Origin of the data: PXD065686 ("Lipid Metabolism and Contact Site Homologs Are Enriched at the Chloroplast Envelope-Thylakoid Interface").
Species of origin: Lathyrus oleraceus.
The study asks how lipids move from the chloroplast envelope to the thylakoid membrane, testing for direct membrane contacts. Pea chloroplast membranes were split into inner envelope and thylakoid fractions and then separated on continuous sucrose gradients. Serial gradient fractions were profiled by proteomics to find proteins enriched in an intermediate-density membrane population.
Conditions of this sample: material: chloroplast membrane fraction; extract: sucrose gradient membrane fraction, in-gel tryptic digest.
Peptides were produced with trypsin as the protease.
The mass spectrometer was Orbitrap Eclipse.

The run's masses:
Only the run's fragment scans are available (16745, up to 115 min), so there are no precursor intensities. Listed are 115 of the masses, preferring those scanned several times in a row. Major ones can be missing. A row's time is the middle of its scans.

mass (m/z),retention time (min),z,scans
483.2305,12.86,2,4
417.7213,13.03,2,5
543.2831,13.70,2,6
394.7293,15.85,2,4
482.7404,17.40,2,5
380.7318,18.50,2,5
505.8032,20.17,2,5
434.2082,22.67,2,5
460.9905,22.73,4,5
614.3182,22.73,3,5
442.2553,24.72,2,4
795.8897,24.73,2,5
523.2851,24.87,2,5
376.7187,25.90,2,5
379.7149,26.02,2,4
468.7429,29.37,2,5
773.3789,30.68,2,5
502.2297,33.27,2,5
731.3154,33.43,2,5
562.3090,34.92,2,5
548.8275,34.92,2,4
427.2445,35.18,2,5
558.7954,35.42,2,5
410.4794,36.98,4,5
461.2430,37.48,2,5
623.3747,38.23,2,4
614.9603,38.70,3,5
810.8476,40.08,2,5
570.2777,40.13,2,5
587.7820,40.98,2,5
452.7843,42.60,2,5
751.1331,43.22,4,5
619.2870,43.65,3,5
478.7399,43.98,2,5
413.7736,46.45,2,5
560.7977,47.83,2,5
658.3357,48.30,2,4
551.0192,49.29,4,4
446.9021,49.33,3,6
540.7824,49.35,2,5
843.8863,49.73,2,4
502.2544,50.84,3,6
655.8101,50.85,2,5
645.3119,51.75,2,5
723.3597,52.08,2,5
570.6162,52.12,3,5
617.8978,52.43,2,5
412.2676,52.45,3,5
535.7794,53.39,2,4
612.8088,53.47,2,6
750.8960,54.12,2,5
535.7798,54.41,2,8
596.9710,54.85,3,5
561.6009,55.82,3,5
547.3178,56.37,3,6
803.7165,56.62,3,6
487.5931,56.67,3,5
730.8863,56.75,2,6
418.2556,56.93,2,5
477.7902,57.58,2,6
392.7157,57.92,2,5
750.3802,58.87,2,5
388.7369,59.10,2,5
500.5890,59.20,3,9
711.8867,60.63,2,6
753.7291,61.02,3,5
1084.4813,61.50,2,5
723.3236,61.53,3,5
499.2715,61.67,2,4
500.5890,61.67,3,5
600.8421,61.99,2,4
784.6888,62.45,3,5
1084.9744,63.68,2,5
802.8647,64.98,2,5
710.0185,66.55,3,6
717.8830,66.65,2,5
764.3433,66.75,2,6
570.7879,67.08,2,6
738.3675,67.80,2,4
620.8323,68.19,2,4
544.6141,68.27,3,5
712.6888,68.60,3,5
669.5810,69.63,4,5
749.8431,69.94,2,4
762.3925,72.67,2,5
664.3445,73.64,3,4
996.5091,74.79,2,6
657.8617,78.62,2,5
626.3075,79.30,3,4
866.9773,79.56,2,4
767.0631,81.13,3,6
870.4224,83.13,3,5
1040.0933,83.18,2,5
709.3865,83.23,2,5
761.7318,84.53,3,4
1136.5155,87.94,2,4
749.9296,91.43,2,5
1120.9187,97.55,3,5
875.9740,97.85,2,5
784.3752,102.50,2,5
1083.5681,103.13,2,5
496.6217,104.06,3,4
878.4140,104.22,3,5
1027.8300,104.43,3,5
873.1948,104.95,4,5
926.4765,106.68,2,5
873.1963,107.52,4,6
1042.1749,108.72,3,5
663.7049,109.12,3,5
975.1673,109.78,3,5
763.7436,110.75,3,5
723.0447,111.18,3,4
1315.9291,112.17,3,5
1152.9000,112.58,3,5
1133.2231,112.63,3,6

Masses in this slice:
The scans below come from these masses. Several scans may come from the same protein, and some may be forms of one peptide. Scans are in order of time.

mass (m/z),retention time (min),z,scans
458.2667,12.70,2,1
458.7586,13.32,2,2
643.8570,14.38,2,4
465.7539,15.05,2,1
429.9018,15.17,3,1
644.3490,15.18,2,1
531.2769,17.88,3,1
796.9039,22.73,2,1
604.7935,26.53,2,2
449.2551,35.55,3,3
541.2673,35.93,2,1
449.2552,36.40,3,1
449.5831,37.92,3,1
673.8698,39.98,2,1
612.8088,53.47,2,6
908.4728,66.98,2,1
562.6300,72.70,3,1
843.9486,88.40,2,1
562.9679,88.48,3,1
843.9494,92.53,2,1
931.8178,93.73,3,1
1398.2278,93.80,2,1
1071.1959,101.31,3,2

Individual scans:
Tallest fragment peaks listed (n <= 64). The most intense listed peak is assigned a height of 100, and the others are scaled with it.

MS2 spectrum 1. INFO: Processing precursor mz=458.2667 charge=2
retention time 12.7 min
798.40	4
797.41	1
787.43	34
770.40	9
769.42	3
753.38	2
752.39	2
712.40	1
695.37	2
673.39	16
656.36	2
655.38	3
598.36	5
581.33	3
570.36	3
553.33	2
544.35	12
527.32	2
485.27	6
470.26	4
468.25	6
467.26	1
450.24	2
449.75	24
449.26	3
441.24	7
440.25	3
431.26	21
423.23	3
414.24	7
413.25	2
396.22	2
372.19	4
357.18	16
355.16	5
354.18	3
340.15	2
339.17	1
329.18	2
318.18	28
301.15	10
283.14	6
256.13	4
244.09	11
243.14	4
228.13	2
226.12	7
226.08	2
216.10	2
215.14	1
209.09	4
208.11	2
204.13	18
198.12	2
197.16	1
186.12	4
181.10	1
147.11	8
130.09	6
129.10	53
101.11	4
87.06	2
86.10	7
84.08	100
Annotation: 147.11 -> y1 +K, 204.13 -> y2 +G, 318.18 -> y3 +N, 431.26 -> y4 +I, 544.35 -> y5 +I, 673.39 -> y6 +E, 787.43 -> y7 +N, 243.14 -> b2 +KN, 372.19 -> b3 +E, 485.27 -> b4 +I, 598.36 -> b5 +I, 712.40 -> b6 +N, 769.42 -> b7 +G, 129.10 -> y1-H2O, 130.09 -> y1-NH3, 186.12 -> y2-H2O, 301.15 -> y3-NH3, 413.25 -> y4-H2O, 414.24 -> y4-NH3, 527.32 -> y5-NH3, 655.38 -> y6-H2O, 656.36 -> y6-NH3, 770.40 -> y7-NH3, 226.12 -> b2-NH3, 354.18 -> b3-H2O, 355.16 -> b3-NH3, 467.26 -> b4-H2O, 468.25 -> b4-NH3, 581.33 -> b5-NH3, 695.37 -> b6-NH3, 752.39 -> b7-NH3, 101.11 -> a1, 570.36 -> a5, 449.26 -> parent-H2O^2, 449.75 -> parent-NH3^2, 216.10 -> int(NE-CO), 226.08 -> int(NE-H2O), 228.13 -> int(IN), 244.09 -> int(NE), 339.17 -> int(NEI-H2O), 357.18 -> int(NEI), 470.26 -> int(NEII), 84.08 -> Imm-K-NH3, 86.10 -> Imm-L/I, 87.06 -> Imm-N
Interpretation: KNEIINGK, 99%

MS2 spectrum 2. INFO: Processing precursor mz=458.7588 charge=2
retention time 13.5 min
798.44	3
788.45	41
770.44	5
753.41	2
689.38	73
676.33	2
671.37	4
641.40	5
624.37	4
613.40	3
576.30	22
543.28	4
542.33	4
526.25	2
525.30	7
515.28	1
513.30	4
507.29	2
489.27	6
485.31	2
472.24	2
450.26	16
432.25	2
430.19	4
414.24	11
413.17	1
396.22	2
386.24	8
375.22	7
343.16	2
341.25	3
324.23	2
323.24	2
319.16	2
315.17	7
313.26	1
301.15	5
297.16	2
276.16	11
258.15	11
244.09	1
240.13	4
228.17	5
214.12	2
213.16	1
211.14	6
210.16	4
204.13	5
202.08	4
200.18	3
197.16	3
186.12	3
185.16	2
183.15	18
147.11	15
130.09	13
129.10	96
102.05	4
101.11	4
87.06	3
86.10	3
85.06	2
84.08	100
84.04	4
Annotation: 147.11 -> y1 +K, 276.16 -> y2 +E, 315.17 -> b3 +GEK, 414.24 -> b4 +V, 513.30 -> b5 +V, 129.10 -> y1-H2O, 130.09 -> y1-NH3, 258.15 -> y2-H2O, 297.16 -> b3-H2O, 396.22 -> b4-H2O, 386.24 -> a4, 485.31 -> a5, 84.04 -> Imm-E-H2O, 84.08 -> Imm-K-NH3, 101.11 -> Imm-K, 102.05 -> Imm-E
Interpretation: GEKVVQEK, 80%

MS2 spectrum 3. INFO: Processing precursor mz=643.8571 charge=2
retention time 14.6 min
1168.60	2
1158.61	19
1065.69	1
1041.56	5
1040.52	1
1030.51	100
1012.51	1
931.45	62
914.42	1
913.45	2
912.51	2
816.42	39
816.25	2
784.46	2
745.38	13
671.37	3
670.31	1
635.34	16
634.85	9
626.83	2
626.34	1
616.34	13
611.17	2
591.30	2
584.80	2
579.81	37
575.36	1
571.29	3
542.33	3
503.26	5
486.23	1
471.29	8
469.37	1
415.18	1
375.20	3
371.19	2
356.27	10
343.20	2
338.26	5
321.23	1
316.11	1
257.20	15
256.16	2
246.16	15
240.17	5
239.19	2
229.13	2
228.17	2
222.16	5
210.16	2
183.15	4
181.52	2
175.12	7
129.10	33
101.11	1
Annotation: 175.12 -> y1 +R, 246.16 -> y2 +A, 375.20 -> y3 +E, 503.26 -> y4 +Q, 616.34 -> y5 +L, 745.38 -> y6 +E, 816.42 -> y7 +A, 931.45 -> y8 +D, 1030.51 -> y9 +V, 1158.61 -> y10 +K, 579.81 -> y10^2, 257.20 -> b2 +KK, 356.27 -> b3 +V, 471.29 -> b4 +D, 542.33 -> b5 +A, 671.37 -> b6 +E, 784.46 -> b7 +L, 912.51 -> b8 +Q, 1041.56 -> b9 +E, 229.13 -> y2-NH3, 486.23 -> y4-NH3, 914.42 -> y8-NH3, 1012.51 -> y9-H2O, 571.29 -> y10-NH3^2, 239.19 -> b2-H2O, 240.17 -> b2-NH3, 338.26 -> b3-H2O, 101.11 -> a1, 634.85 -> parent-H2O^2, 635.34 -> parent-NH3^2, 228.17 -> int(KV), 316.11 -> int(DAE), 343.20 -> int(KVD), 371.19 -> int(ELQ), 415.18 -> int(VDAE)
Interpretation: KKVDAELQEAR, 99%

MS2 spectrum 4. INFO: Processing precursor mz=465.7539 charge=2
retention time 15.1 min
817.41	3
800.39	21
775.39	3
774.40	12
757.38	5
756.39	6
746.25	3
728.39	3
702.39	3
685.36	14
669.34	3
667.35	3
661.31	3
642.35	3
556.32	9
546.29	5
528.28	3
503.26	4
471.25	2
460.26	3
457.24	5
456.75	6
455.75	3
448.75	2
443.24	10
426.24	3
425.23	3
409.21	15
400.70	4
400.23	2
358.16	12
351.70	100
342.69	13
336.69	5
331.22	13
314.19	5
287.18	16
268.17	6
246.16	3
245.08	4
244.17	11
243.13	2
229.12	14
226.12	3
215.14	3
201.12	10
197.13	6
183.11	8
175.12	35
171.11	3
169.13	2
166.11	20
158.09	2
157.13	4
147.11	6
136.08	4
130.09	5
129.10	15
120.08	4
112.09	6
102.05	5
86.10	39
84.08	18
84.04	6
Annotation: 175.12 -> y1 +R, 331.22 -> y2 +R, 460.26 -> y3 +E, 287.18 -> y4^2 +L, 702.39 -> y5 +E, 351.70 -> y5^2, 817.41 -> y6 +D, 409.21 -> y6^2, 229.12 -> b2 +ID, 358.16 -> b3 +E, 471.25 -> b4 +L, 756.39 -> b6 +ER, 158.09 -> y1-NH3, 314.19 -> y2-NH3, 443.24 -> y3-NH3, 556.32 -> y4-NH3, 685.36 -> y5-NH3, 342.69 -> y5-H2O^2, 800.39 -> y6-NH3, 400.70 -> y6-NH3^2, 201.12 -> a2, 456.75 -> parent-H2O^2, 457.24 -> parent-NH3^2, 215.14 -> int(EL-CO), 243.13 -> int(EL), 245.08 -> int(DE), 528.28 -> int(ELER), 84.04 -> Imm-E-H2O, 86.10 -> Imm-L/I, 102.05 -> Imm-E, 112.09 -> Imm-R-NH3
Interpretation: IDELERR, 85%

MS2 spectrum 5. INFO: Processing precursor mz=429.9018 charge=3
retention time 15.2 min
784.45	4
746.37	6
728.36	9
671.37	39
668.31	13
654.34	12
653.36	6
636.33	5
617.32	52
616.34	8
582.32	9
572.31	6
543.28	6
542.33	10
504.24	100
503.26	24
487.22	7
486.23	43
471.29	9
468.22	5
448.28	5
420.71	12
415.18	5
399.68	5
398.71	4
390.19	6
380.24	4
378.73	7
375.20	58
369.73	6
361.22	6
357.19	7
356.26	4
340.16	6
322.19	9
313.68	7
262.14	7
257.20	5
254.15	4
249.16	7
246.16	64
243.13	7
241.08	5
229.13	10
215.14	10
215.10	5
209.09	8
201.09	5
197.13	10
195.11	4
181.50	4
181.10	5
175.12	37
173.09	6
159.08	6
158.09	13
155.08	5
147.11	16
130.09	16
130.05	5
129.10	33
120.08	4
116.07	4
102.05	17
Relative to scan 3, this peptide measures about 0.98 Da heavier. The peaks in common include scan 3's b3, b4, b5, b6, b7, y1, y2 and y3. Moved by the same mass: that scan's y4 to 504.24, y5 to 617.32, y6 to 746.37.
Annotation: 175.12 -> y1 +R, 246.16 -> y2 +A, 375.20 -> y3 +E, 504.24 -> y4 +Q[+0.9840], 617.32 -> y5 +L, 746.37 -> y6 +E, 257.20 -> b2 +KK, 129.10 -> b2^2, 356.26 -> b3 +V, 471.29 -> b4 +D, 542.33 -> b5 +A, 671.37 -> b6 +E, 784.45 -> b7 +L, 158.09 -> y1-NH3, 229.13 -> y2-NH3, 357.19 -> y3-H2O, 486.23 -> y4-H2O, 728.36 -> y6-H2O, 653.36 -> b6-H2O, 654.34 -> b6-NH3, 173.09 -> int(AE-CO), 201.09 -> int(AE), 215.10 -> int(VD), 215.14 -> int(EL-CO), 243.13 -> int(EL), 415.18 -> int(VDAE), 102.05 -> Imm-E
Interpretation: KKVDAELQ[+0.9840]EAR, 99%

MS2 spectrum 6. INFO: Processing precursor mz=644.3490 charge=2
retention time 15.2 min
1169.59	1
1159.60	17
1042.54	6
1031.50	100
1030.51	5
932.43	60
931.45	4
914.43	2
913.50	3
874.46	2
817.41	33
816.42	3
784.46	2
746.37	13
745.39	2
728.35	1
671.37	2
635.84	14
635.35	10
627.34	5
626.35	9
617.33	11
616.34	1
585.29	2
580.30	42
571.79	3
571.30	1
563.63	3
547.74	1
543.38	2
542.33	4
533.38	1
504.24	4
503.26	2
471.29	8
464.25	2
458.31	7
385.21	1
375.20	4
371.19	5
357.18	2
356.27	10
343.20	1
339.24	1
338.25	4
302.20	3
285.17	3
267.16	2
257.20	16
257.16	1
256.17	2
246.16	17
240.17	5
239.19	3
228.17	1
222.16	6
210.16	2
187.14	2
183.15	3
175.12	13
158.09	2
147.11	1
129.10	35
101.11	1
Same neutral mass as scan 5, in a different charge state and at about the same time. Recurring here: scan 5's b6, b7, y1, y2, y3, y4, y5 and y6.
Annotation: 175.12 -> y1 +R, 246.16 -> y2 +A, 375.20 -> y3 +E, 504.24 -> y4 +Q[+0.9840], 617.33 -> y5 +L, 746.37 -> y6 +E, 817.41 -> y7 +A, 932.43 -> y8 +D, 1031.50 -> y9 +V, 1159.60 -> y10 +K, 580.30 -> y10^2, 257.20 -> b2 +KK, 356.27 -> b3 +V, 471.29 -> b4 +D, 542.33 -> b5 +A, 671.37 -> b6 +E, 784.46 -> b7 +L, 913.50 -> b8 +Q[+0.9840], 1042.54 -> b9 +E, 158.09 -> y1-NH3, 914.43 -> y8-H2O, 571.30 -> y10-H2O^2, 571.79 -> y10-NH3^2, 239.19 -> b2-H2O, 240.17 -> b2-NH3, 338.25 -> b3-H2O, 339.24 -> b3-NH3, 101.11 -> a1, 635.35 -> parent-H2O^2, 635.84 -> parent-NH3^2, 228.17 -> int(KV), 343.20 -> int(KVD)
Interpretation: KKVDAELQ[+0.9840]EAR, 99%

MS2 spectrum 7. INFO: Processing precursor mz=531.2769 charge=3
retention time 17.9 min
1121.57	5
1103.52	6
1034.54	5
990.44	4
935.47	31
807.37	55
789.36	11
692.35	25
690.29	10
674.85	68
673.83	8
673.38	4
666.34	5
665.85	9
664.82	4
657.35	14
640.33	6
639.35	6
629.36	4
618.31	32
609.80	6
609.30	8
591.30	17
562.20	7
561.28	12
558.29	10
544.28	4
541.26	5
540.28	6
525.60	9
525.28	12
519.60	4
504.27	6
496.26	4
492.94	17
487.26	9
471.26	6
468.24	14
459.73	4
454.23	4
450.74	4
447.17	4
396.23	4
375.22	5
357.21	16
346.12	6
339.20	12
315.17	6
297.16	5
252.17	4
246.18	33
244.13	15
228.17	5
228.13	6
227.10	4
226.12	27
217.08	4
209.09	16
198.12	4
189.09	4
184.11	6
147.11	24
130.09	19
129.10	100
Annotation: 147.11 -> y1 +K, 246.18 -> y2 +V, 375.22 -> y3 +E, 504.27 -> y4 +E, 591.30 -> y5 +S, 692.35 -> y6 +T, 807.37 -> y7 +D, 935.47 -> y8 +K, 468.24 -> y8^2, 1034.54 -> y9 +V, 1121.57 -> y10 +S, 561.28 -> y10^2, 618.31 -> y11^2 +N, 674.85 -> y12^2 +L, 492.94 -> y13^3 +K, 244.13 -> b2 +DK, 357.21 -> b3 +L, 471.26 -> b4 +N, 558.29 -> b5 +S, 657.35 -> b6 +V, 450.74 -> b8^2 +KD, 609.30 -> b11^2 +TSE, 673.83 -> b12^2 +E, 129.10 -> y1-H2O, 130.09 -> y1-NH3, 228.17 -> y2-H2O, 789.36 -> y7-H2O, 459.73 -> y8-NH3^2, 609.80 -> y11-NH3^2, 665.85 -> y12-H2O^2, 666.34 -> y12-NH3^2, 226.12 -> b2-H2O, 227.10 -> b2-NH3, 339.20 -> b3-H2O, 454.23 -> b4-NH3, 540.28 -> b5-H2O, 541.26 -> b5-NH3, 639.35 -> b6-H2O, 640.33 -> b6-NH3, 664.82 -> b12-H2O^2, 629.36 -> a6, 525.28 -> parent-H2O^3, 525.60 -> parent-NH3^3, 189.09 -> int(TS), 217.08 -> int(DT), 228.13 -> int(LN), 297.16 -> int(LNS-H2O), 315.17 -> int(LNS), 346.12 -> int(SEE), 447.17 -> int(TSEE)
Interpretation: DKLNSVKDTSEEVK, 99%

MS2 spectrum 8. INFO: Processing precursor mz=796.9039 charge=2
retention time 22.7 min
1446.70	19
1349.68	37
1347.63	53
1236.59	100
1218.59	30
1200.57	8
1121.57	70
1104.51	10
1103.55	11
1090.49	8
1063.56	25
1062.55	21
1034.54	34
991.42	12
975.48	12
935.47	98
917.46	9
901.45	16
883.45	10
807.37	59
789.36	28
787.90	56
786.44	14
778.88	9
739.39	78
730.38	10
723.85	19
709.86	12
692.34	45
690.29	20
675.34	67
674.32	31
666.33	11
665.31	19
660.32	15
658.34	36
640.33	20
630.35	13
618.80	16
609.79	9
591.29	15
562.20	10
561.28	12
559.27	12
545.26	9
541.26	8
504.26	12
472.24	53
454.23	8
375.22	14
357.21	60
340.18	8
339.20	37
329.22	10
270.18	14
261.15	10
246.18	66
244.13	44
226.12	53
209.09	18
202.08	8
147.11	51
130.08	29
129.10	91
Against scan 7, this peptide measures about 0.98 Da heavier. Shared peaks include scan 7's y3, y4, y5, y6, y7, y8, y9 and y10. Moved by the same mass, divided by the ion's charge: that scan's b4 to 472.24, b5 to 559.27, b6 to 658.34, b11^2 to 609.79, b12^2 to 674.32.
Annotation: 147.11 -> y1 +K, 246.18 -> y2 +V, 375.22 -> y3 +E, 504.26 -> y4 +E, 591.29 -> y5 +S, 692.34 -> y6 +T, 807.37 -> y7 +D, 935.47 -> y8 +K, 1034.54 -> y9 +V, 1121.57 -> y10 +S, 1236.59 -> y11 +N[+0.9840], 618.80 -> y11^2, 1349.68 -> y12 +L, 675.34 -> y12^2, 739.39 -> y13^2 +K, 244.13 -> b2 +DK, 357.21 -> b3 +L, 472.24 -> b4 +N[+0.9840], 559.27 -> b5 +S, 658.34 -> b6 +V, 786.44 -> b7 +K, 901.45 -> b8 +D, 1218.59 -> b11 +TSE, 609.79 -> b11^2, 1347.63 -> b12 +E, 674.32 -> b12^2, 1446.70 -> b13 +V, 723.85 -> b13^2, 129.10 -> y1-H2O, 130.08 -> y1-NH3, 789.36 -> y7-H2O, 917.46 -> y8-H2O, 1103.55 -> y10-H2O, 666.33 -> y12-H2O^2, 730.38 -> y13-H2O^2, 226.12 -> b2-H2O, 339.20 -> b3-H2O, 340.18 -> b3-NH3, 454.23 -> b4-H2O, 541.26 -> b5-H2O, 640.33 -> b6-H2O, 883.45 -> b8-H2O, 1200.57 -> b11-H2O, 665.31 -> b12-H2O^2, 329.22 -> a3, 630.35 -> a6, 787.90 -> parent-H2O^2
Interpretation: DKLN[+0.9840]SVKDTSEEVK, 99%

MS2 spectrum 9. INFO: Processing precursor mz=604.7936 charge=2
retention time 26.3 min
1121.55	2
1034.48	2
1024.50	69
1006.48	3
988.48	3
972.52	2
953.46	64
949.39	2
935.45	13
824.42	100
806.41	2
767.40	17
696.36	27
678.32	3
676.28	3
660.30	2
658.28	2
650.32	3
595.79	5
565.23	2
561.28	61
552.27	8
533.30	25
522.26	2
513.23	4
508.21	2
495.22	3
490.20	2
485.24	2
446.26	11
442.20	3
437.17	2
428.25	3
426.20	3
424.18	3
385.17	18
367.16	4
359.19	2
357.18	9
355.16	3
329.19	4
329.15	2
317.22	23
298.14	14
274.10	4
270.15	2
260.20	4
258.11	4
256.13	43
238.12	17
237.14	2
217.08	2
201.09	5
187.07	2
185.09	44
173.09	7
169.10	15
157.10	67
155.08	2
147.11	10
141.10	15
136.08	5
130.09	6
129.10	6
Annotation: 147.11 -> y1 +K, 260.20 -> y2 +L, 317.22 -> y3 +G, 446.26 -> y4 +E, 533.30 -> y5 +S, 696.36 -> y6 +Y, 767.40 -> y7 +A, 824.42 -> y8 +G, 953.46 -> y9 +E, 1024.50 -> y10 +A, 1121.55 -> y11 +P, 561.28 -> y11^2, 185.09 -> b2 +SP, 256.13 -> b3 +A, 385.17 -> b4 +E, 442.20 -> b5 +G, 513.23 -> b6 +A, 949.39 -> b10, 129.10 -> y1-H2O, 130.09 -> y1-NH3, 428.25 -> y4-H2O, 806.41 -> y8-H2O, 935.45 -> y9-H2O, 1006.48 -> y10-H2O, 552.27 -> y11-H2O^2, 238.12 -> b3-H2O, 367.16 -> b4-H2O, 424.18 -> b5-H2O, 495.22 -> b6-H2O, 157.10 -> a2, 357.18 -> a4, 485.24 -> a6, 595.79 -> parent-H2O^2, 141.10 -> int(PA-CO), 169.10 -> int(PA), 173.09 -> int(AE-CO), 187.07 -> int(EG), 201.09 -> int(AE), 217.08 -> int(SE), 258.11 -> int(AEG), 274.10 -> int(SEG), 298.14 -> int(PAE), 329.15 -> int(AEGA), 355.16 -> int(PAEG), 426.20 -> int(PAEGA), 437.17 -> int(YSEG), 136.08 -> Imm-Y
Interpretation: SPAEGAYSEGLK, 99%

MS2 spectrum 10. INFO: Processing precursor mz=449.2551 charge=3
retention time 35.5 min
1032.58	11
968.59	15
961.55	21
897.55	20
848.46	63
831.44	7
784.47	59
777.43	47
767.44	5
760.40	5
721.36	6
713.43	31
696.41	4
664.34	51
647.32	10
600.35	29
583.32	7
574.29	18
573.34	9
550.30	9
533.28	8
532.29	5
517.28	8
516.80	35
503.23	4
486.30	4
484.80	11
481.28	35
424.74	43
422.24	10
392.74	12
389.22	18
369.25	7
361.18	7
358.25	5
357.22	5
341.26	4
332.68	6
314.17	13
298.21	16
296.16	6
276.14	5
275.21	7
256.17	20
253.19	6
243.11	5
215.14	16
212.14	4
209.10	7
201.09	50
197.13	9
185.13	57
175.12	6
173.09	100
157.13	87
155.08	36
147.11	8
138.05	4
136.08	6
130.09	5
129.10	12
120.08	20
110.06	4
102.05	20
Annotation: 147.11 -> y1 +K, 275.21 -> y2 +K, 422.24 -> y3 +M[+15.9949], 550.30 -> y4 +Q, 664.34 -> y5 +N, 332.68 -> y5^2, 777.43 -> y6 +L, 389.22 -> y6^2, 848.46 -> y7 +A, 424.74 -> y7^2, 961.55 -> y8 +L, 481.28 -> y8^2, 1032.58 -> y9 +A, 516.80 -> y9^2, 573.34 -> y10^2 +I, 201.09 -> b2 +AE, 314.17 -> b3 +I, 129.10 -> y1-H2O, 130.09 -> y1-NH3, 358.25 -> y3-CH4SO, 486.30 -> y4-CH4SO, 532.29 -> y4-H2O, 533.28 -> y4-NH3, 600.35 -> y5-CH4SO, 647.32 -> y5-NH3, 713.43 -> y6-CH4SO, 760.40 -> y6-NH3, 357.22 -> y6-CH4SO^2, 784.47 -> y7-CH4SO, 831.44 -> y7-NH3, 392.74 -> y7-CH4SO^2, 897.55 -> y8-CH4SO, 968.59 -> y9-CH4SO, 484.80 -> y9-CH4SO^2, 296.16 -> b3-H2O, 173.09 -> a2, 157.13 -> int(IA-CO), 185.13 -> int(IA), 243.11 -> int(NQ), 256.17 -> int(ALA), 276.14 -> int(M[+15.9949]K), 298.21 -> int(IAL), 369.25 -> int(IALA), 503.23 -> int(LNQM[+15.9949]), 102.05 -> Imm-E
Interpretation: AEIALALNQM[+15.9949]KK, 99%

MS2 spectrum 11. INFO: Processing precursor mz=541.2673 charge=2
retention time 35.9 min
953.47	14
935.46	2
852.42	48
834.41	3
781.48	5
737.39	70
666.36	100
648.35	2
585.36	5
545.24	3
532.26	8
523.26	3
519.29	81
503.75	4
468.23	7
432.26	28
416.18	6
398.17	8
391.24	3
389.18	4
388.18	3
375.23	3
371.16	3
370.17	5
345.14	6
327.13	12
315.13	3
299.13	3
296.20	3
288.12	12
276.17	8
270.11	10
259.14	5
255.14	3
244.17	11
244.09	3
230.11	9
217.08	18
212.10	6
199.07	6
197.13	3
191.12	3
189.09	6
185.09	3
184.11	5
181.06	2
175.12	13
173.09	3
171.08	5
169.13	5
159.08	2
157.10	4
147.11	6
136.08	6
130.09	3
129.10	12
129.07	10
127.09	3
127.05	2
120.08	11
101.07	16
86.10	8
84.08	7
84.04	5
Annotation: 175.12 -> y1 +R, 276.17 -> y2 +T, 375.23 -> y3 +V, 432.26 -> y4 +G, 519.29 -> y5 +S, 666.36 -> y6 +F, 737.39 -> y7 +A, 852.42 -> y8 +D, 953.47 -> y9 +T, 129.07 -> b2 +GA, 230.11 -> b3 +T, 345.14 -> b4 +D, 416.18 -> b5 +A, 259.14 -> y2-NH3, 648.35 -> y6-H2O, 834.41 -> y8-H2O, 935.46 -> y9-H2O, 468.23 -> y9-H2O^2, 503.75 -> y10-H2O^2, 212.10 -> b3-H2O, 327.13 -> b4-H2O, 398.17 -> b5-H2O, 545.24 -> b6-H2O, 101.07 -> a2, 388.18 -> a5, 532.26 -> parent-H2O^2, 129.10 -> int(GV-CO), 157.10 -> int(GV), 173.09 -> int(AT), 189.09 -> int(TD-CO), 199.07 -> int(TD-H2O), 217.08 -> int(TD), 270.11 -> int(ATD-H2O), 288.12 -> int(ATD), 120.08 -> Imm-F
Interpretation: GATDAFSGVTR, 99%

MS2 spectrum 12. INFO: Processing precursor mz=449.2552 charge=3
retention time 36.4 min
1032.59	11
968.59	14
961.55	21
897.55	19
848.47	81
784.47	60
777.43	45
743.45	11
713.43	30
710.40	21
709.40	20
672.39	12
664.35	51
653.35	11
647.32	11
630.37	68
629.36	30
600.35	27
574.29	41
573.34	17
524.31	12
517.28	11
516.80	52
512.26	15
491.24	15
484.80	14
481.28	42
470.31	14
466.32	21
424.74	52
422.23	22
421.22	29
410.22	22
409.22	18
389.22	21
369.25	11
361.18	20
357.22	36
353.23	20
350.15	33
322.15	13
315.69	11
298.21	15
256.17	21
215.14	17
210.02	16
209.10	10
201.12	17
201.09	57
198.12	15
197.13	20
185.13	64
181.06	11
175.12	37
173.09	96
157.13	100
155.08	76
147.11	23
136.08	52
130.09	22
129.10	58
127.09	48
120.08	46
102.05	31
Same precursor as scan 10. Shared peaks include that scan's y6^2, y7, y7^2, y8, y8^2, y9, y9^2 and y10^2.
Annotation: 147.11 -> y1 +K, 664.35 -> y5, 777.43 -> y6 +L, 389.22 -> y6^2, 848.47 -> y7 +A, 424.74 -> y7^2, 961.55 -> y8 +L, 481.28 -> y8^2, 1032.59 -> y9 +A, 516.80 -> y9^2, 573.34 -> y10^2 +I, 201.09 -> b2 +AE, 129.10 -> y1-H2O, 130.09 -> y1-NH3, 600.35 -> y5-CH4SO, 647.32 -> y5-NH3, 713.43 -> y6-CH4SO, 784.47 -> y7-CH4SO, 897.55 -> y8-CH4SO, 968.59 -> y9-CH4SO, 484.80 -> y9-CH4SO^2, 173.09 -> a2, 256.17 -> int(ALA), 298.21 -> int(IAL), 369.25 -> int(IALA), 102.05 -> Imm-E
Interpretation: AEIALALNQM[+15.9949]KK, 99%

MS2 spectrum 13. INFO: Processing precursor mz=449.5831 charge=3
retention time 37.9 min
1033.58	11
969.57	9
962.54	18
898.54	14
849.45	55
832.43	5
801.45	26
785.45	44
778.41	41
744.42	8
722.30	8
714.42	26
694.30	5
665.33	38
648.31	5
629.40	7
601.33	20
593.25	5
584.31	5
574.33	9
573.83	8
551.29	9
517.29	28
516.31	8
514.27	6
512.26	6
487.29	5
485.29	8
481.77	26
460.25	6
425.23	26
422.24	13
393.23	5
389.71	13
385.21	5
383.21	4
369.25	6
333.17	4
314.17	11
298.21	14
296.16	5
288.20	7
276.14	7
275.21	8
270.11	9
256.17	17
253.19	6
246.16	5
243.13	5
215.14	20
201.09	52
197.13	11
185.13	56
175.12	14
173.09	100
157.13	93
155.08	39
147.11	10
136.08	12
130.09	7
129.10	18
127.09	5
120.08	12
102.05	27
Compared with scan 12, this peptide measures about 0.98 Da heavier. The peaks in common include that scan's b2 and y1. Moved by the same mass, divided by the ion's charge: scan 12's y5 to 665.33, y6 to 778.41, y6^2 to 389.71, y7 to 849.45, y7^2 to 425.23.
Annotation: 147.11 -> y1 +K, 275.21 -> y2 +K, 422.24 -> y3 +M[+15.9949], 551.29 -> y4 +Q[+0.9840], 665.33 -> y5 +N, 333.17 -> y5^2, 778.41 -> y6 +L, 389.71 -> y6^2, 849.45 -> y7 +A, 425.23 -> y7^2, 962.54 -> y8 +L, 481.77 -> y8^2, 1033.58 -> y9 +A, 517.29 -> y9^2, 573.83 -> y10^2 +I, 201.09 -> b2 +AE, 314.17 -> b3 +I, 385.21 -> b4 +A, 129.10 -> y1-H2O, 130.09 -> y1-NH3, 487.29 -> y4-CH4SO, 601.33 -> y5-CH4SO, 648.31 -> y5-NH3, 714.42 -> y6-CH4SO, 785.45 -> y7-CH4SO, 832.43 -> y7-NH3, 393.23 -> y7-CH4SO^2, 898.54 -> y8-CH4SO, 969.57 -> y9-CH4SO, 485.29 -> y9-CH4SO^2, 296.16 -> b3-H2O, 173.09 -> a2, 157.13 -> int(IA-CO), 185.13 -> int(IA), 215.14 -> int(EI-CO), 243.13 -> int(EI), 256.17 -> int(ALA), 276.14 -> int(M[+15.9949]K), 298.21 -> int(IAL), 369.25 -> int(IALA), 102.05 -> Imm-E, 574.33 -> y10^2 isotope
Interpretation: AEIALALNQ[+0.9840]M[+15.9949]KK, 95%

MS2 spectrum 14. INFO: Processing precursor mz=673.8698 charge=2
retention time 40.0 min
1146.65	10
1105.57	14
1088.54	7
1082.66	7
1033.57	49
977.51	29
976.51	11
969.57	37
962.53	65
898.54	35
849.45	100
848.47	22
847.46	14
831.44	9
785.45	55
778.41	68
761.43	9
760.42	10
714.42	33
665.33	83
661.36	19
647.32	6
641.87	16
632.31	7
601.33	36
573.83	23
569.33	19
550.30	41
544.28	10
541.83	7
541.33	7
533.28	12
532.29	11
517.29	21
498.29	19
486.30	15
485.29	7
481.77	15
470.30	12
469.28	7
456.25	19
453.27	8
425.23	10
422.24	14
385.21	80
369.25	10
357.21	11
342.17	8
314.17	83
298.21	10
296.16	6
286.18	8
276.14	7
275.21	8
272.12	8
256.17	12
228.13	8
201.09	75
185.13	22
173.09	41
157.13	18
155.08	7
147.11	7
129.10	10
The same neutral mass as scan 13, at another charge, but 2 min later. A modification may sit on another residue here, which would move the fragments between the two sites. The peaks in common include scan 13's y6, y7, y7^2, y8, y8^2, y9, y9^2 and y10^2.
Annotation: 147.11 -> y1 +K, 275.21 -> y2 +K, 422.24 -> y3 +M[+15.9949], 550.30 -> y4 +Q, 665.33 -> y5 +N[+0.9840], 778.41 -> y6 +L, 849.45 -> y7 +A, 425.23 -> y7^2, 962.53 -> y8 +L, 481.77 -> y8^2, 1033.57 -> y9 +A, 517.29 -> y9^2, 1146.65 -> y10 +I, 573.83 -> y10^2, 201.09 -> b2 +AE, 314.17 -> b3 +I, 385.21 -> b4 +A, 498.29 -> b5 +L, 569.33 -> b6 +A, 129.10 -> y1-H2O, 486.30 -> y4-CH4SO, 532.29 -> y4-H2O, 533.28 -> y4-NH3, 601.33 -> y5-CH4SO, 714.42 -> y6-CH4SO, 785.45 -> y7-CH4SO, 898.54 -> y8-CH4SO, 969.57 -> y9-CH4SO, 485.29 -> y9-CH4SO^2, 1082.66 -> y10-CH4SO, 541.83 -> y10-CH4SO^2, 296.16 -> b3-H2O, 173.09 -> a2, 286.18 -> a3, 357.21 -> a4, 470.30 -> a5, 541.33 -> a6, 641.87 -> parent-CH4SO^2, 157.13 -> int(IA-CO), 185.13 -> int(IA), 256.17 -> int(ALA), 276.14 -> int(M[+15.9949]K), 298.21 -> int(IAL), 369.25 -> int(IALA)
Interpretation: AEIALALN[+0.9840]QM[+15.9949]KK, 99%

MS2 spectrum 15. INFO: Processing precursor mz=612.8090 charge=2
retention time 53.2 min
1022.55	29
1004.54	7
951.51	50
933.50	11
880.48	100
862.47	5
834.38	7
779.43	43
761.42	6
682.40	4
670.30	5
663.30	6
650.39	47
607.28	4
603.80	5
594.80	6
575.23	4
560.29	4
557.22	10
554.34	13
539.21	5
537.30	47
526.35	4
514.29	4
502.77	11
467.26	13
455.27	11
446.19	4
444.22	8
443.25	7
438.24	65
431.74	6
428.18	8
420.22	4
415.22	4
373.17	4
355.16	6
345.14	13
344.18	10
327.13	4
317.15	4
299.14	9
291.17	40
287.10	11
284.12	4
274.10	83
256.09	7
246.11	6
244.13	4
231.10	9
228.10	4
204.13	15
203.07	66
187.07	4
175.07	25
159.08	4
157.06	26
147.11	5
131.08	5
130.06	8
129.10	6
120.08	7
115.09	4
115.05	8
Annotation: 147.11 -> y1 +K, 204.13 -> y2 +G, 291.17 -> y3 +S, 438.24 -> y4 +F, 537.30 -> y5 +V, 650.39 -> y6 +I, 779.43 -> y7 +E, 880.48 -> y8 +T, 951.51 -> y9 +A, 1022.55 -> y10 +A, 203.07 -> b2 +SD, 274.10 -> b3 +A, 345.14 -> b4 +A, 446.19 -> b5 +T, 575.23 -> b6 +E, 129.10 -> y1-H2O, 420.22 -> y4-H2O, 761.42 -> y7-H2O, 862.47 -> y8-H2O, 431.74 -> y8-H2O^2, 933.50 -> y9-H2O, 467.26 -> y9-H2O^2, 1004.54 -> y10-H2O, 502.77 -> y10-H2O^2, 560.29 -> y11-H2O^2, 256.09 -> b3-H2O, 327.13 -> b4-H2O, 428.18 -> b5-H2O, 557.22 -> b6-H2O, 670.30 -> b7-H2O, 175.07 -> a2, 246.11 -> a3, 317.15 -> a4, 603.80 -> parent-H2O^2, 159.08 -> int(DA-CO), 187.07 -> int(DA), 231.10 -> int(TE), 244.13 -> int(AAT), 344.18 -> int(TEI), 373.17 -> int(AATE), 415.22 -> int(ATEI), 443.25 -> int(TEIV), 120.08 -> Imm-F
Interpretation: SDAATEIVFSGK, 99%

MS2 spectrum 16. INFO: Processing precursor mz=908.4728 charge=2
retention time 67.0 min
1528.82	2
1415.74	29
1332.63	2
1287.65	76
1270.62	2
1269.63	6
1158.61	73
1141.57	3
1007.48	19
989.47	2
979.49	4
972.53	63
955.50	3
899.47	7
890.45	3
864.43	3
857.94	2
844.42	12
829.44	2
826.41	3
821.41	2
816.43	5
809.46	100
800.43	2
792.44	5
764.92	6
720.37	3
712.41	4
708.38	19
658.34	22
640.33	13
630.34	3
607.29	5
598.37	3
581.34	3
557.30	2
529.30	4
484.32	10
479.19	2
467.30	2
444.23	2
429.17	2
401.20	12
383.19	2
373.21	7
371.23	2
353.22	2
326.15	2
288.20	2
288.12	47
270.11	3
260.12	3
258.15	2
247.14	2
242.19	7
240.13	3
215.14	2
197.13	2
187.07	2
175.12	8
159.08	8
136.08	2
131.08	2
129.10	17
Annotation: 175.12 -> y1 +R, 288.20 -> y2 +L, 484.32 -> y4 +PV, 598.37 -> y5 +N, 712.41 -> y6 +N, 809.46 -> y7 +P, 972.53 -> y8 +Y, 1158.61 -> y9 +W, 1287.65 -> y10 +E, 1415.74 -> y11 +K, 708.38 -> y11^2, 1528.82 -> y12 +I, 764.92 -> y12^2, 829.44 -> y13^2 +E, 857.94 -> y14^2 +G, 159.08 -> b2 +TG, 288.12 -> b3 +E, 401.20 -> b4 +I, 529.30 -> b5 +K, 658.34 -> b6 +E, 844.42 -> b7 +W, 1007.48 -> b8 +Y, 1332.63 -> b11 +PNN, 821.41 -> b14^2 +PVL, 467.30 -> y4-NH3, 581.34 -> y5-NH3, 792.44 -> y7-NH3, 955.50 -> y8-NH3, 1141.57 -> y9-NH3, 1269.63 -> y10-H2O, 1270.62 -> y10-NH3, 270.11 -> b3-H2O, 383.19 -> b4-H2O, 640.33 -> b6-H2O, 826.41 -> b7-H2O, 989.47 -> b8-H2O, 131.08 -> a2, 260.12 -> a3, 373.21 -> a4, 630.34 -> a6, 816.43 -> a7, 979.49 -> a8, 899.47 -> parent-H2O^2, 187.07 -> int(GE), 197.13 -> int(PV), 240.13 -> int(KE-H2O), 242.19 -> int(IK), 258.15 -> int(KE), 326.15 -> int(PNN), 353.22 -> int(EIK-H2O), 371.23 -> int(EIK), 444.23 -> int(KEW), 479.19 -> int(EWY), 607.29 -> int(KEWY), 136.08 -> Imm-Y
Interpretation: TGEIKEWYPNNPVLR, 99%

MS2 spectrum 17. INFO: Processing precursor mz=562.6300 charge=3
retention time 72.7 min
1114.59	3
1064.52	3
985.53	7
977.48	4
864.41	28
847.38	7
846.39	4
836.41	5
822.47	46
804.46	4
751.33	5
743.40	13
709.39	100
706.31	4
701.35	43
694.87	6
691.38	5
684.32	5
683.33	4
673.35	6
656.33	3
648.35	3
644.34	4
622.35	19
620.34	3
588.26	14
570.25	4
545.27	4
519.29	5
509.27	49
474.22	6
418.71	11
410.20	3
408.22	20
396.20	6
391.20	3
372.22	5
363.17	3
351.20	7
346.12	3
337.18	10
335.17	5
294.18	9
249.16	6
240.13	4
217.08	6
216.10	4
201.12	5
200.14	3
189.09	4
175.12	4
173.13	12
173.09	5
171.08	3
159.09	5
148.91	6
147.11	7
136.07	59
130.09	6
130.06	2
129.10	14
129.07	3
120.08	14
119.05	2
Annotation: 147.11 -> y1 +K, 294.18 -> y2 +F, 351.20 -> y3 +G, 408.22 -> y4 +G, 509.27 -> y5 +T, 622.35 -> y6 +I, 709.39 -> y7 +S, 822.47 -> y8 +I, 985.53 -> y9 +Y, 217.08 -> b2 +TD, 346.12 -> b3 +E, 474.22 -> b4 +K, 588.26 -> b5 +N, 701.35 -> b6 +I, 864.41 -> b7 +Y, 977.48 -> b8 +I, 1064.52 -> b9 +S, 129.10 -> y1-H2O, 130.09 -> y1-NH3, 391.20 -> y4-NH3, 691.38 -> y7-H2O, 804.46 -> y8-H2O, 570.25 -> b5-H2O, 683.33 -> b6-H2O, 684.32 -> b6-NH3, 846.39 -> b7-H2O, 847.38 -> b7-NH3, 189.09 -> a2, 673.35 -> a6, 836.41 -> a7, 173.13 -> int(IS-CO), 201.12 -> int(IS), 216.10 -> int(TGG), 363.17 -> int(TGGF), 519.29 -> int(KNIY), 120.08 -> Imm-F, 136.07 -> Imm-Y
Interpretation: TDEKNIYISITGGFK, 99%

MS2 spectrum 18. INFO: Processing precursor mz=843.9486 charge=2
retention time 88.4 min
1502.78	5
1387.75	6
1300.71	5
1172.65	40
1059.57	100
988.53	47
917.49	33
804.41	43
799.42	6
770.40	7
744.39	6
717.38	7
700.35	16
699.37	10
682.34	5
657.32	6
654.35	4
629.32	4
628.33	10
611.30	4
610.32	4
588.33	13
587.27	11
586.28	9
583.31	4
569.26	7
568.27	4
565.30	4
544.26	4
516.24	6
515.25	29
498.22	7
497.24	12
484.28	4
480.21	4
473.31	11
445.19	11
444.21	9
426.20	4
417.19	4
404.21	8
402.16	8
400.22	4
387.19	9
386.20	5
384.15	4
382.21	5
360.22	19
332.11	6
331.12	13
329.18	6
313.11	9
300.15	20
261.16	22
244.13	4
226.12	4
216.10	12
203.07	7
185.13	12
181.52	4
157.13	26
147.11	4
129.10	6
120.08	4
Annotation: 147.11 -> y1 +K, 261.16 -> y2 +N, 360.22 -> y3 +V, 473.31 -> y4 +I, 588.33 -> y5 +D, 717.38 -> y6 +Q[+0.9840], 804.41 -> y7 +S, 917.49 -> y8 +L, 988.53 -> y9 +A, 1059.57 -> y10 +A, 1172.65 -> y11 +I, 1300.71 -> y12 +Q, 1387.75 -> y13 +S, 1502.78 -> y14 +D, 185.13 -> b2 +AL, 300.15 -> b3 +D, 387.19 -> b4 +S, 515.25 -> b5 +Q, 628.33 -> b6 +I, 699.37 -> b7 +A, 770.40 -> b8 +A, 129.10 -> y1-H2O, 244.13 -> y2-NH3, 700.35 -> y6-NH3, 799.42 -> y15-H2O^2, 497.24 -> b5-H2O, 498.22 -> b5-NH3, 610.32 -> b6-H2O, 611.30 -> b6-NH3, 682.34 -> b7-NH3, 157.13 -> a2, 203.07 -> int(DS), 216.10 -> int(SQ), 313.11 -> int(DSQ-H2O), 329.18 -> int(SQI), 331.12 -> int(DSQ), 332.11 -> int(SQ[+0.9840]D), 400.22 -> int(SQIA), 444.21 -> int(LDSQ), 445.19 -> int(LSQ[+0.9840]D)
Interpretation: ALDSQIAALSQ[+0.9840]DIVNK, 99%

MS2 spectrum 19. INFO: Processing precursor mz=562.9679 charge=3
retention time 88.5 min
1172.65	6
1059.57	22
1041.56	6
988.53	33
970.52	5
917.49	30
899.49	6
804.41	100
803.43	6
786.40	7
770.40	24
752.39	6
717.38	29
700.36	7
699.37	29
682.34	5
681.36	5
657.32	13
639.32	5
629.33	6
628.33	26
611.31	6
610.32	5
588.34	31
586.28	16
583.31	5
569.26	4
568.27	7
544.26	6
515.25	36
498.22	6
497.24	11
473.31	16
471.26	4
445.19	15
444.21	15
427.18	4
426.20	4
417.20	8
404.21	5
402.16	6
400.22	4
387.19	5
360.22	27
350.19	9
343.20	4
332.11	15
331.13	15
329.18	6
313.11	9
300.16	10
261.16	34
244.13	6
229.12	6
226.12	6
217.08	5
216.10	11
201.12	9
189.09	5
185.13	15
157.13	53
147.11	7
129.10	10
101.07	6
The same neutral mass as scan 18, at another charge and at about the same time. The peaks in common include scan 18's y4, y5, y6, y7, y8, y9, y10 and y11.
Annotation: 147.11 -> y1 +K, 261.16 -> y2 +N, 360.22 -> y3 +V, 473.31 -> y4 +I, 588.34 -> y5 +D, 717.38 -> y6 +Q[+0.9840], 804.41 -> y7 +S, 917.49 -> y8 +L, 988.53 -> y9 +A, 1059.57 -> y10 +A, 1172.65 -> y11 +I, 185.13 -> b2 +AL, 300.16 -> b3 +D, 387.19 -> b4 +S, 515.25 -> b5 +Q, 628.33 -> b6 +I, 699.37 -> b7 +A, 770.40 -> b8 +A, 970.52 -> b10 +LS, 129.10 -> y1-H2O, 244.13 -> y2-NH3, 343.20 -> y3-NH3, 350.19 -> y6-H2O^2, 786.40 -> y7-H2O, 899.49 -> y8-H2O, 1041.56 -> y10-H2O, 497.24 -> b5-H2O, 498.22 -> b5-NH3, 610.32 -> b6-H2O, 611.31 -> b6-NH3, 681.36 -> b7-H2O, 682.34 -> b7-NH3, 752.39 -> b8-H2O, 157.13 -> a2, 189.09 -> int(SQ[+0.9840]-CO), 201.12 -> int(LS), 216.10 -> int(SQ), 217.08 -> int(SQ[+0.9840]), 229.12 -> int(LD), 313.11 -> int(DSQ-H2O), 329.18 -> int(SQI), 331.13 -> int(DSQ), 332.11 -> int(SQ[+0.9840]D), 400.22 -> int(SQIA), 444.21 -> int(LDSQ), 445.19 -> int(LSQ[+0.9840]D), 101.07 -> Imm-Q
Interpretation: ALDSQIAALSQ[+0.9840]DIVNK, 99%

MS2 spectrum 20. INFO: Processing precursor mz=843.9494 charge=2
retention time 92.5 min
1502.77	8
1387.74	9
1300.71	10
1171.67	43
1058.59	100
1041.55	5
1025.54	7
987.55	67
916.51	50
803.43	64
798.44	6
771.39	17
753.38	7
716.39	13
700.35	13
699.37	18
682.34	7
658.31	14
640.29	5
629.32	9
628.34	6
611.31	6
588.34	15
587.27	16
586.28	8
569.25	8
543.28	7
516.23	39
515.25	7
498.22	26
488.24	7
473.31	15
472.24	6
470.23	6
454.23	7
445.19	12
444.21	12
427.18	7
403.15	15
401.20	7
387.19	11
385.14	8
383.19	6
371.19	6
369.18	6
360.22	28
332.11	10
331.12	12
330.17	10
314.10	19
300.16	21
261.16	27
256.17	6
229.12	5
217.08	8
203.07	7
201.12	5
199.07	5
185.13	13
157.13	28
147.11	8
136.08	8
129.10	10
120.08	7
Same precursor as scan 18, but 4 min later. A modification may sit on another residue here, which would move the fragments between the two sites. The peaks in common include scan 18's y1, y2, y3, y4, y5, y12, y13 and y14.
Annotation: 147.11 -> y1 +K, 261.16 -> y2 +N, 360.22 -> y3 +V, 473.31 -> y4 +I, 588.34 -> y5 +D, 716.39 -> y6 +Q, 803.43 -> y7 +S, 916.51 -> y8 +L, 987.55 -> y9 +A, 1058.59 -> y10 +A, 1171.67 -> y11 +I, 1300.71 -> y12 +Q[+0.9840], 1387.74 -> y13 +S, 1502.77 -> y14 +D, 185.13 -> b2 +AL, 300.16 -> b3 +D, 387.19 -> b4 +S, 516.23 -> b5 +Q[+0.9840], 629.32 -> b6 +I, 700.35 -> b7 +A, 771.39 -> b8 +A, 129.10 -> y1-H2O, 699.37 -> y6-NH3, 1041.55 -> y10-NH3, 369.18 -> b4-H2O, 498.22 -> b5-H2O, 611.31 -> b6-H2O, 682.34 -> b7-H2O, 753.38 -> b8-H2O, 157.13 -> a2, 488.24 -> a5, 199.07 -> int(SQ[+0.9840]-H2O), 201.12 -> int(LS), 203.07 -> int(DS), 217.08 -> int(SQ[+0.9840]), 229.12 -> int(LD), 256.17 -> int(IAA), 314.10 -> int(DSQ[+0.9840]-H2O), 330.17 -> int(SQ[+0.9840]I), 331.12 -> int(SQD), 332.11 -> int(DSQ[+0.9840]), 401.20 -> int(SQ[+0.9840]IA), 444.21 -> int(LSQD), 445.19 -> int(LDSQ[+0.9840])
Interpretation: ALDSQ[+0.9840]IAALSQDIVNK, 99%

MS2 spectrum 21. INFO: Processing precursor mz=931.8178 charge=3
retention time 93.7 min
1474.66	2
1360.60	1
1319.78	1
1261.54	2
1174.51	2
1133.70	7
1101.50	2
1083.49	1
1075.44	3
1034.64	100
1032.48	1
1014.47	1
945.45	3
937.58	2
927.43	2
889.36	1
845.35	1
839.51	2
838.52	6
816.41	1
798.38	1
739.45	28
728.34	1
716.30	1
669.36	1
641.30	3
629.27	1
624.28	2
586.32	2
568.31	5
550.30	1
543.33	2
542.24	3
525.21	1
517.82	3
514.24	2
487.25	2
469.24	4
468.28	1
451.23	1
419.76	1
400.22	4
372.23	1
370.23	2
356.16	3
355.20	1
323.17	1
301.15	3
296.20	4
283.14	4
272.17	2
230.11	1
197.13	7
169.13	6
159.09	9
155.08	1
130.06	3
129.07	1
Annotation: 272.17 -> y2 +PR, 543.33 -> y5 +SAL, 739.45 -> y7 +PV, 370.23 -> y7^2, 838.52 -> y8 +V, 419.76 -> y8^2, 937.58 -> y9 +V, 1034.64 -> y10 +P, 517.82 -> y10^2, 1133.70 -> y11 +V, 1319.78 -> y12 +W, 301.15 -> b3 +ATQ, 400.22 -> b4 +V, 487.25 -> b5 +S, 586.32 -> b6 +V, 816.41 -> b8 +TE, 945.45 -> b9 +E, 1032.48 -> b10 +S, 1474.66 -> b15, 155.08 -> b2-H2O, 283.14 -> b3-H2O, 469.24 -> b5-H2O, 568.31 -> b6-H2O, 669.36 -> b7-H2O, 927.43 -> b9-H2O, 1014.47 -> b10-H2O, 1101.50 -> b11-H2O, 372.23 -> a4, 169.13 -> int(VP-CO), 197.13 -> int(VP), 230.11 -> int(TQ), 296.20 -> int(VPV), 355.20 -> int(PVSA), 356.16 -> int(PSGN), 468.28 -> int(PVSAL), 542.24 -> int(PSGNW), 641.30 -> int(PSGNWV), 159.09 -> Imm-W
Interpretation: ATQVSVTEESSPSGNWVPVVPVSALPR, 99%

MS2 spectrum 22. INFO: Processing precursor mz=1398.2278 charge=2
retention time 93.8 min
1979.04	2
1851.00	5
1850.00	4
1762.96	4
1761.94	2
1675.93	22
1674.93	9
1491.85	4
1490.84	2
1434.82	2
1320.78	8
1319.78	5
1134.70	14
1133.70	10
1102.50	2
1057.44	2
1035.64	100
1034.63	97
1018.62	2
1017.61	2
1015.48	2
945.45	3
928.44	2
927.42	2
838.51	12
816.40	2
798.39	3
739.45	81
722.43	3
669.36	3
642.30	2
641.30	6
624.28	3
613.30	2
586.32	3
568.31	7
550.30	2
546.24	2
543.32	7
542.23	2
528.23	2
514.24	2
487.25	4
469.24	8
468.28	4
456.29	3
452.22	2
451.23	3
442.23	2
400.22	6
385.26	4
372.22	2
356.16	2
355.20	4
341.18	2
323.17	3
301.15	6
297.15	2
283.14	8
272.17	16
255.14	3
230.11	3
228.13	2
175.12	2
Annotation: 175.12 -> y1 +R, 272.17 -> y2 +P, 385.26 -> y3 +L, 456.29 -> y4 +A, 543.32 -> y5 +S, 739.45 -> y7 +PV, 838.51 -> y8 +V, 1034.63 -> y10 +PV, 1133.70 -> y11 +V, 1319.78 -> y12 +W, 1490.84 -> y14 +GN, 1674.93 -> y16 +PS, 301.15 -> b3 +ATQ, 400.22 -> b4 +V, 487.25 -> b5 +S, 586.32 -> b6 +V, 945.45 -> b9 +TEE, 255.14 -> y2-NH3, 1017.61 -> y10-NH3, 283.14 -> b3-H2O, 469.24 -> b5-H2O, 568.31 -> b6-H2O, 669.36 -> b7-H2O, 372.22 -> a4, 228.13 -> int(QV), 230.11 -> int(TQ), 355.20 -> int(PVSA), 356.16 -> int(PSGN), 468.28 -> int(PVSAL), 542.23 -> int(PSGNW), 641.30 -> int(PSGNWV), 1018.62 -> y10-NH3 isotope, 1035.64 -> y10 isotope, 1134.70 -> y11 isotope, 1320.78 -> y12 isotope, 1491.85 -> y14 isotope, 1675.93 -> y16 isotope
Interpretation: ATQVSVTEESSPSGNWVPVVPVSALPR at M+2, 95%; or ATQVSVTEESSPSGN[+0.9840]WVPVVPVSALPR at M+1, 5%
The extra dalton could be deamidation or an isotope peak.

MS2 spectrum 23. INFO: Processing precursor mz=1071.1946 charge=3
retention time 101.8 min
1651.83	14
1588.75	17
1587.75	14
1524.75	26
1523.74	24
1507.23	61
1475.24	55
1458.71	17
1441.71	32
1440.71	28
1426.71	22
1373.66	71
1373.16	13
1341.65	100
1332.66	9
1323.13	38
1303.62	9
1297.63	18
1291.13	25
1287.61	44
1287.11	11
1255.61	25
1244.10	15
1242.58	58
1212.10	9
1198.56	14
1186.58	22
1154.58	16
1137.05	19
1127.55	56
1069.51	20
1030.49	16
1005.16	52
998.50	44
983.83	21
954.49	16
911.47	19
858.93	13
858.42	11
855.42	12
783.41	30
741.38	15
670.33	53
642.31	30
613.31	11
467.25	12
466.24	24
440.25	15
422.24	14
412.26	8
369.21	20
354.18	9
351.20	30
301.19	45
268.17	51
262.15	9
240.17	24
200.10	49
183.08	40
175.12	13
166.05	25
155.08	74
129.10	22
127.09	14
Annotation: 175.12 -> y1 +R, 262.15 -> y2 +S, 466.24 -> y4 +GF, 613.31 -> y5 +F, 670.33 -> y6 +G, 783.41 -> y7 +L, 911.47 -> y8 +Q, 998.50 -> y9 +S, 1127.55 -> y10 +E, 1242.58 -> y11 +D, 1341.65 -> y12 +V, 1440.71 -> y13 +V, 1587.75 -> y14 +M[+15.9949], 858.42 -> y15^2 +K, 1287.11 -> y23^2, 1373.16 -> y25^2 +TA, 200.10 -> b2 +AQ, 354.18 -> b4 +PG, 467.25 -> b5 +I, 1373.66 -> b26^2, 1523.74 -> y14-CH4SO, 1651.83 -> y15-CH4SO, 183.08 -> b2-NH3, 1291.13 -> b25-H2O^2, 127.09 -> int(PG-CO), 155.08 -> int(PG), 268.17 -> int(PGI), 369.21 -> int(PGIT), 440.25 -> int(PGITA), 858.93 -> y15^2 isotope, 1441.71 -> y13 isotope, 1524.75 -> y14-CH4SO isotope, 1588.75 -> y14 isotope
Interpretation: AQPGITASDVNVDEVKM[+15.9949]VVDESQLGFGFSR, 99%

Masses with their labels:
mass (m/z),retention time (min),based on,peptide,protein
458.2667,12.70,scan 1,KNEIINGK,Rieske domain-containing protein (A0A9D5BDL3)
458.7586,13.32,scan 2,GEKVVQEK (uncertain),-
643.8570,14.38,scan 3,KKVDAELQEAR,"ATP synthase subunit b', chloroplastic (A0A9D5B718)"
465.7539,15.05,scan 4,IDELERR,-
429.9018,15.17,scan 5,KKVDAELQ[+0.9840]EAR,"ATP synthase subunit b', chloroplastic (A0A9D5B718)"
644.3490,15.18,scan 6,KKVDAELQ[+0.9840]EAR,"ATP synthase subunit b', chloroplastic (A0A9D5B718)"
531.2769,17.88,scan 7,DKLNSVKDTSEEVK,"ATP synthase subunit b', chloroplastic (A0A9D5B718)"
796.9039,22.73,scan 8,DKLN[+0.9840]SVKDTSEEVK,"ATP synthase subunit b', chloroplastic (A0A9D5B718)"
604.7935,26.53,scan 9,SPAEGAYSEGLK,Rieske domain-containing protein (A0A9D5BDL3)
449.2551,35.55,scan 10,AEIALALNQM[+15.9949]KK,"ATP synthase subunit b', chloroplastic (A0A9D5B718)"
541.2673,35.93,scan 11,GATDAFSGVTR,Uncharacterized protein (A0A9D4YID1)
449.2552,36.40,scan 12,AEIALALNQM[+15.9949]KK,"ATP synthase subunit b', chloroplastic (A0A9D5B718)"
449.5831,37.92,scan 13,AEIALALNQ[+0.9840]M[+15.9949]KK,"ATP synthase subunit b', chloroplastic (A0A9D5B718)"
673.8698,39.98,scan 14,AEIALALN[+0.9840]QM[+15.9949]KK,"ATP synthase subunit b', chloroplastic (A0A9D5B718)"
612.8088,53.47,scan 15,SDAATEIVFSGK,Rieske domain-containing protein (A0A9D5BDL3)
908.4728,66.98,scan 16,TGEIKEWYPNNPVLR,Rieske domain-containing protein (A0A9D5BDL3)
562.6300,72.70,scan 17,TDEKNIYISITGGFK,Rieske domain-containing protein (A0A9D5BDL3)
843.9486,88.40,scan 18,ALDSQIAALSQ[+0.9840]DIVNK,"ATP synthase subunit b', chloroplastic (A0A9D5B718)"
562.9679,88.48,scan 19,ALDSQIAALSQ[+0.9840]DIVNK,"ATP synthase subunit b', chloroplastic (A0A9D5B718)"
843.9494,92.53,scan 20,ALDSQ[+0.9840]IAALSQDIVNK,"ATP synthase subunit b', chloroplastic (A0A9D5B718)"
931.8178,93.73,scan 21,ATQVSVTEESSPSGNWVPVVPVSALPR,Rieske domain-containing protein (A0A9D5BDL3)
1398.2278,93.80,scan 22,ATQVSVTEESSPSGNWVPVVPVSALPR at M+2,Rieske domain-containing protein (A0A9D5BDL3)
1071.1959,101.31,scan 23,AQPGITASDVNVDEVKM[+15.9949]VVDESQLGFGFSR,Rieske domain-containing protein (A0A9D5BDL3)

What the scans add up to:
- Scans 1, 9, 15, 16, 17, 21, 22 and 23: 7 peptides of Rieske domain-containing protein (KIW84_025467, A0A9D5BDL3). These scans cover residues 57-83, 112-123, 146-160 and 176-240 of its 278 residues.
- Scans 3, 5, 6, 7, 8, 10, 12, 13, 14, 18, 19 and 20: 4 peptides of ATP synthase subunit b', chloroplastic (KIW84_020201, A0A9D5B718). These scans cover residues 171-184, 199-210, 225-235 and 248-263 of its 268 residues.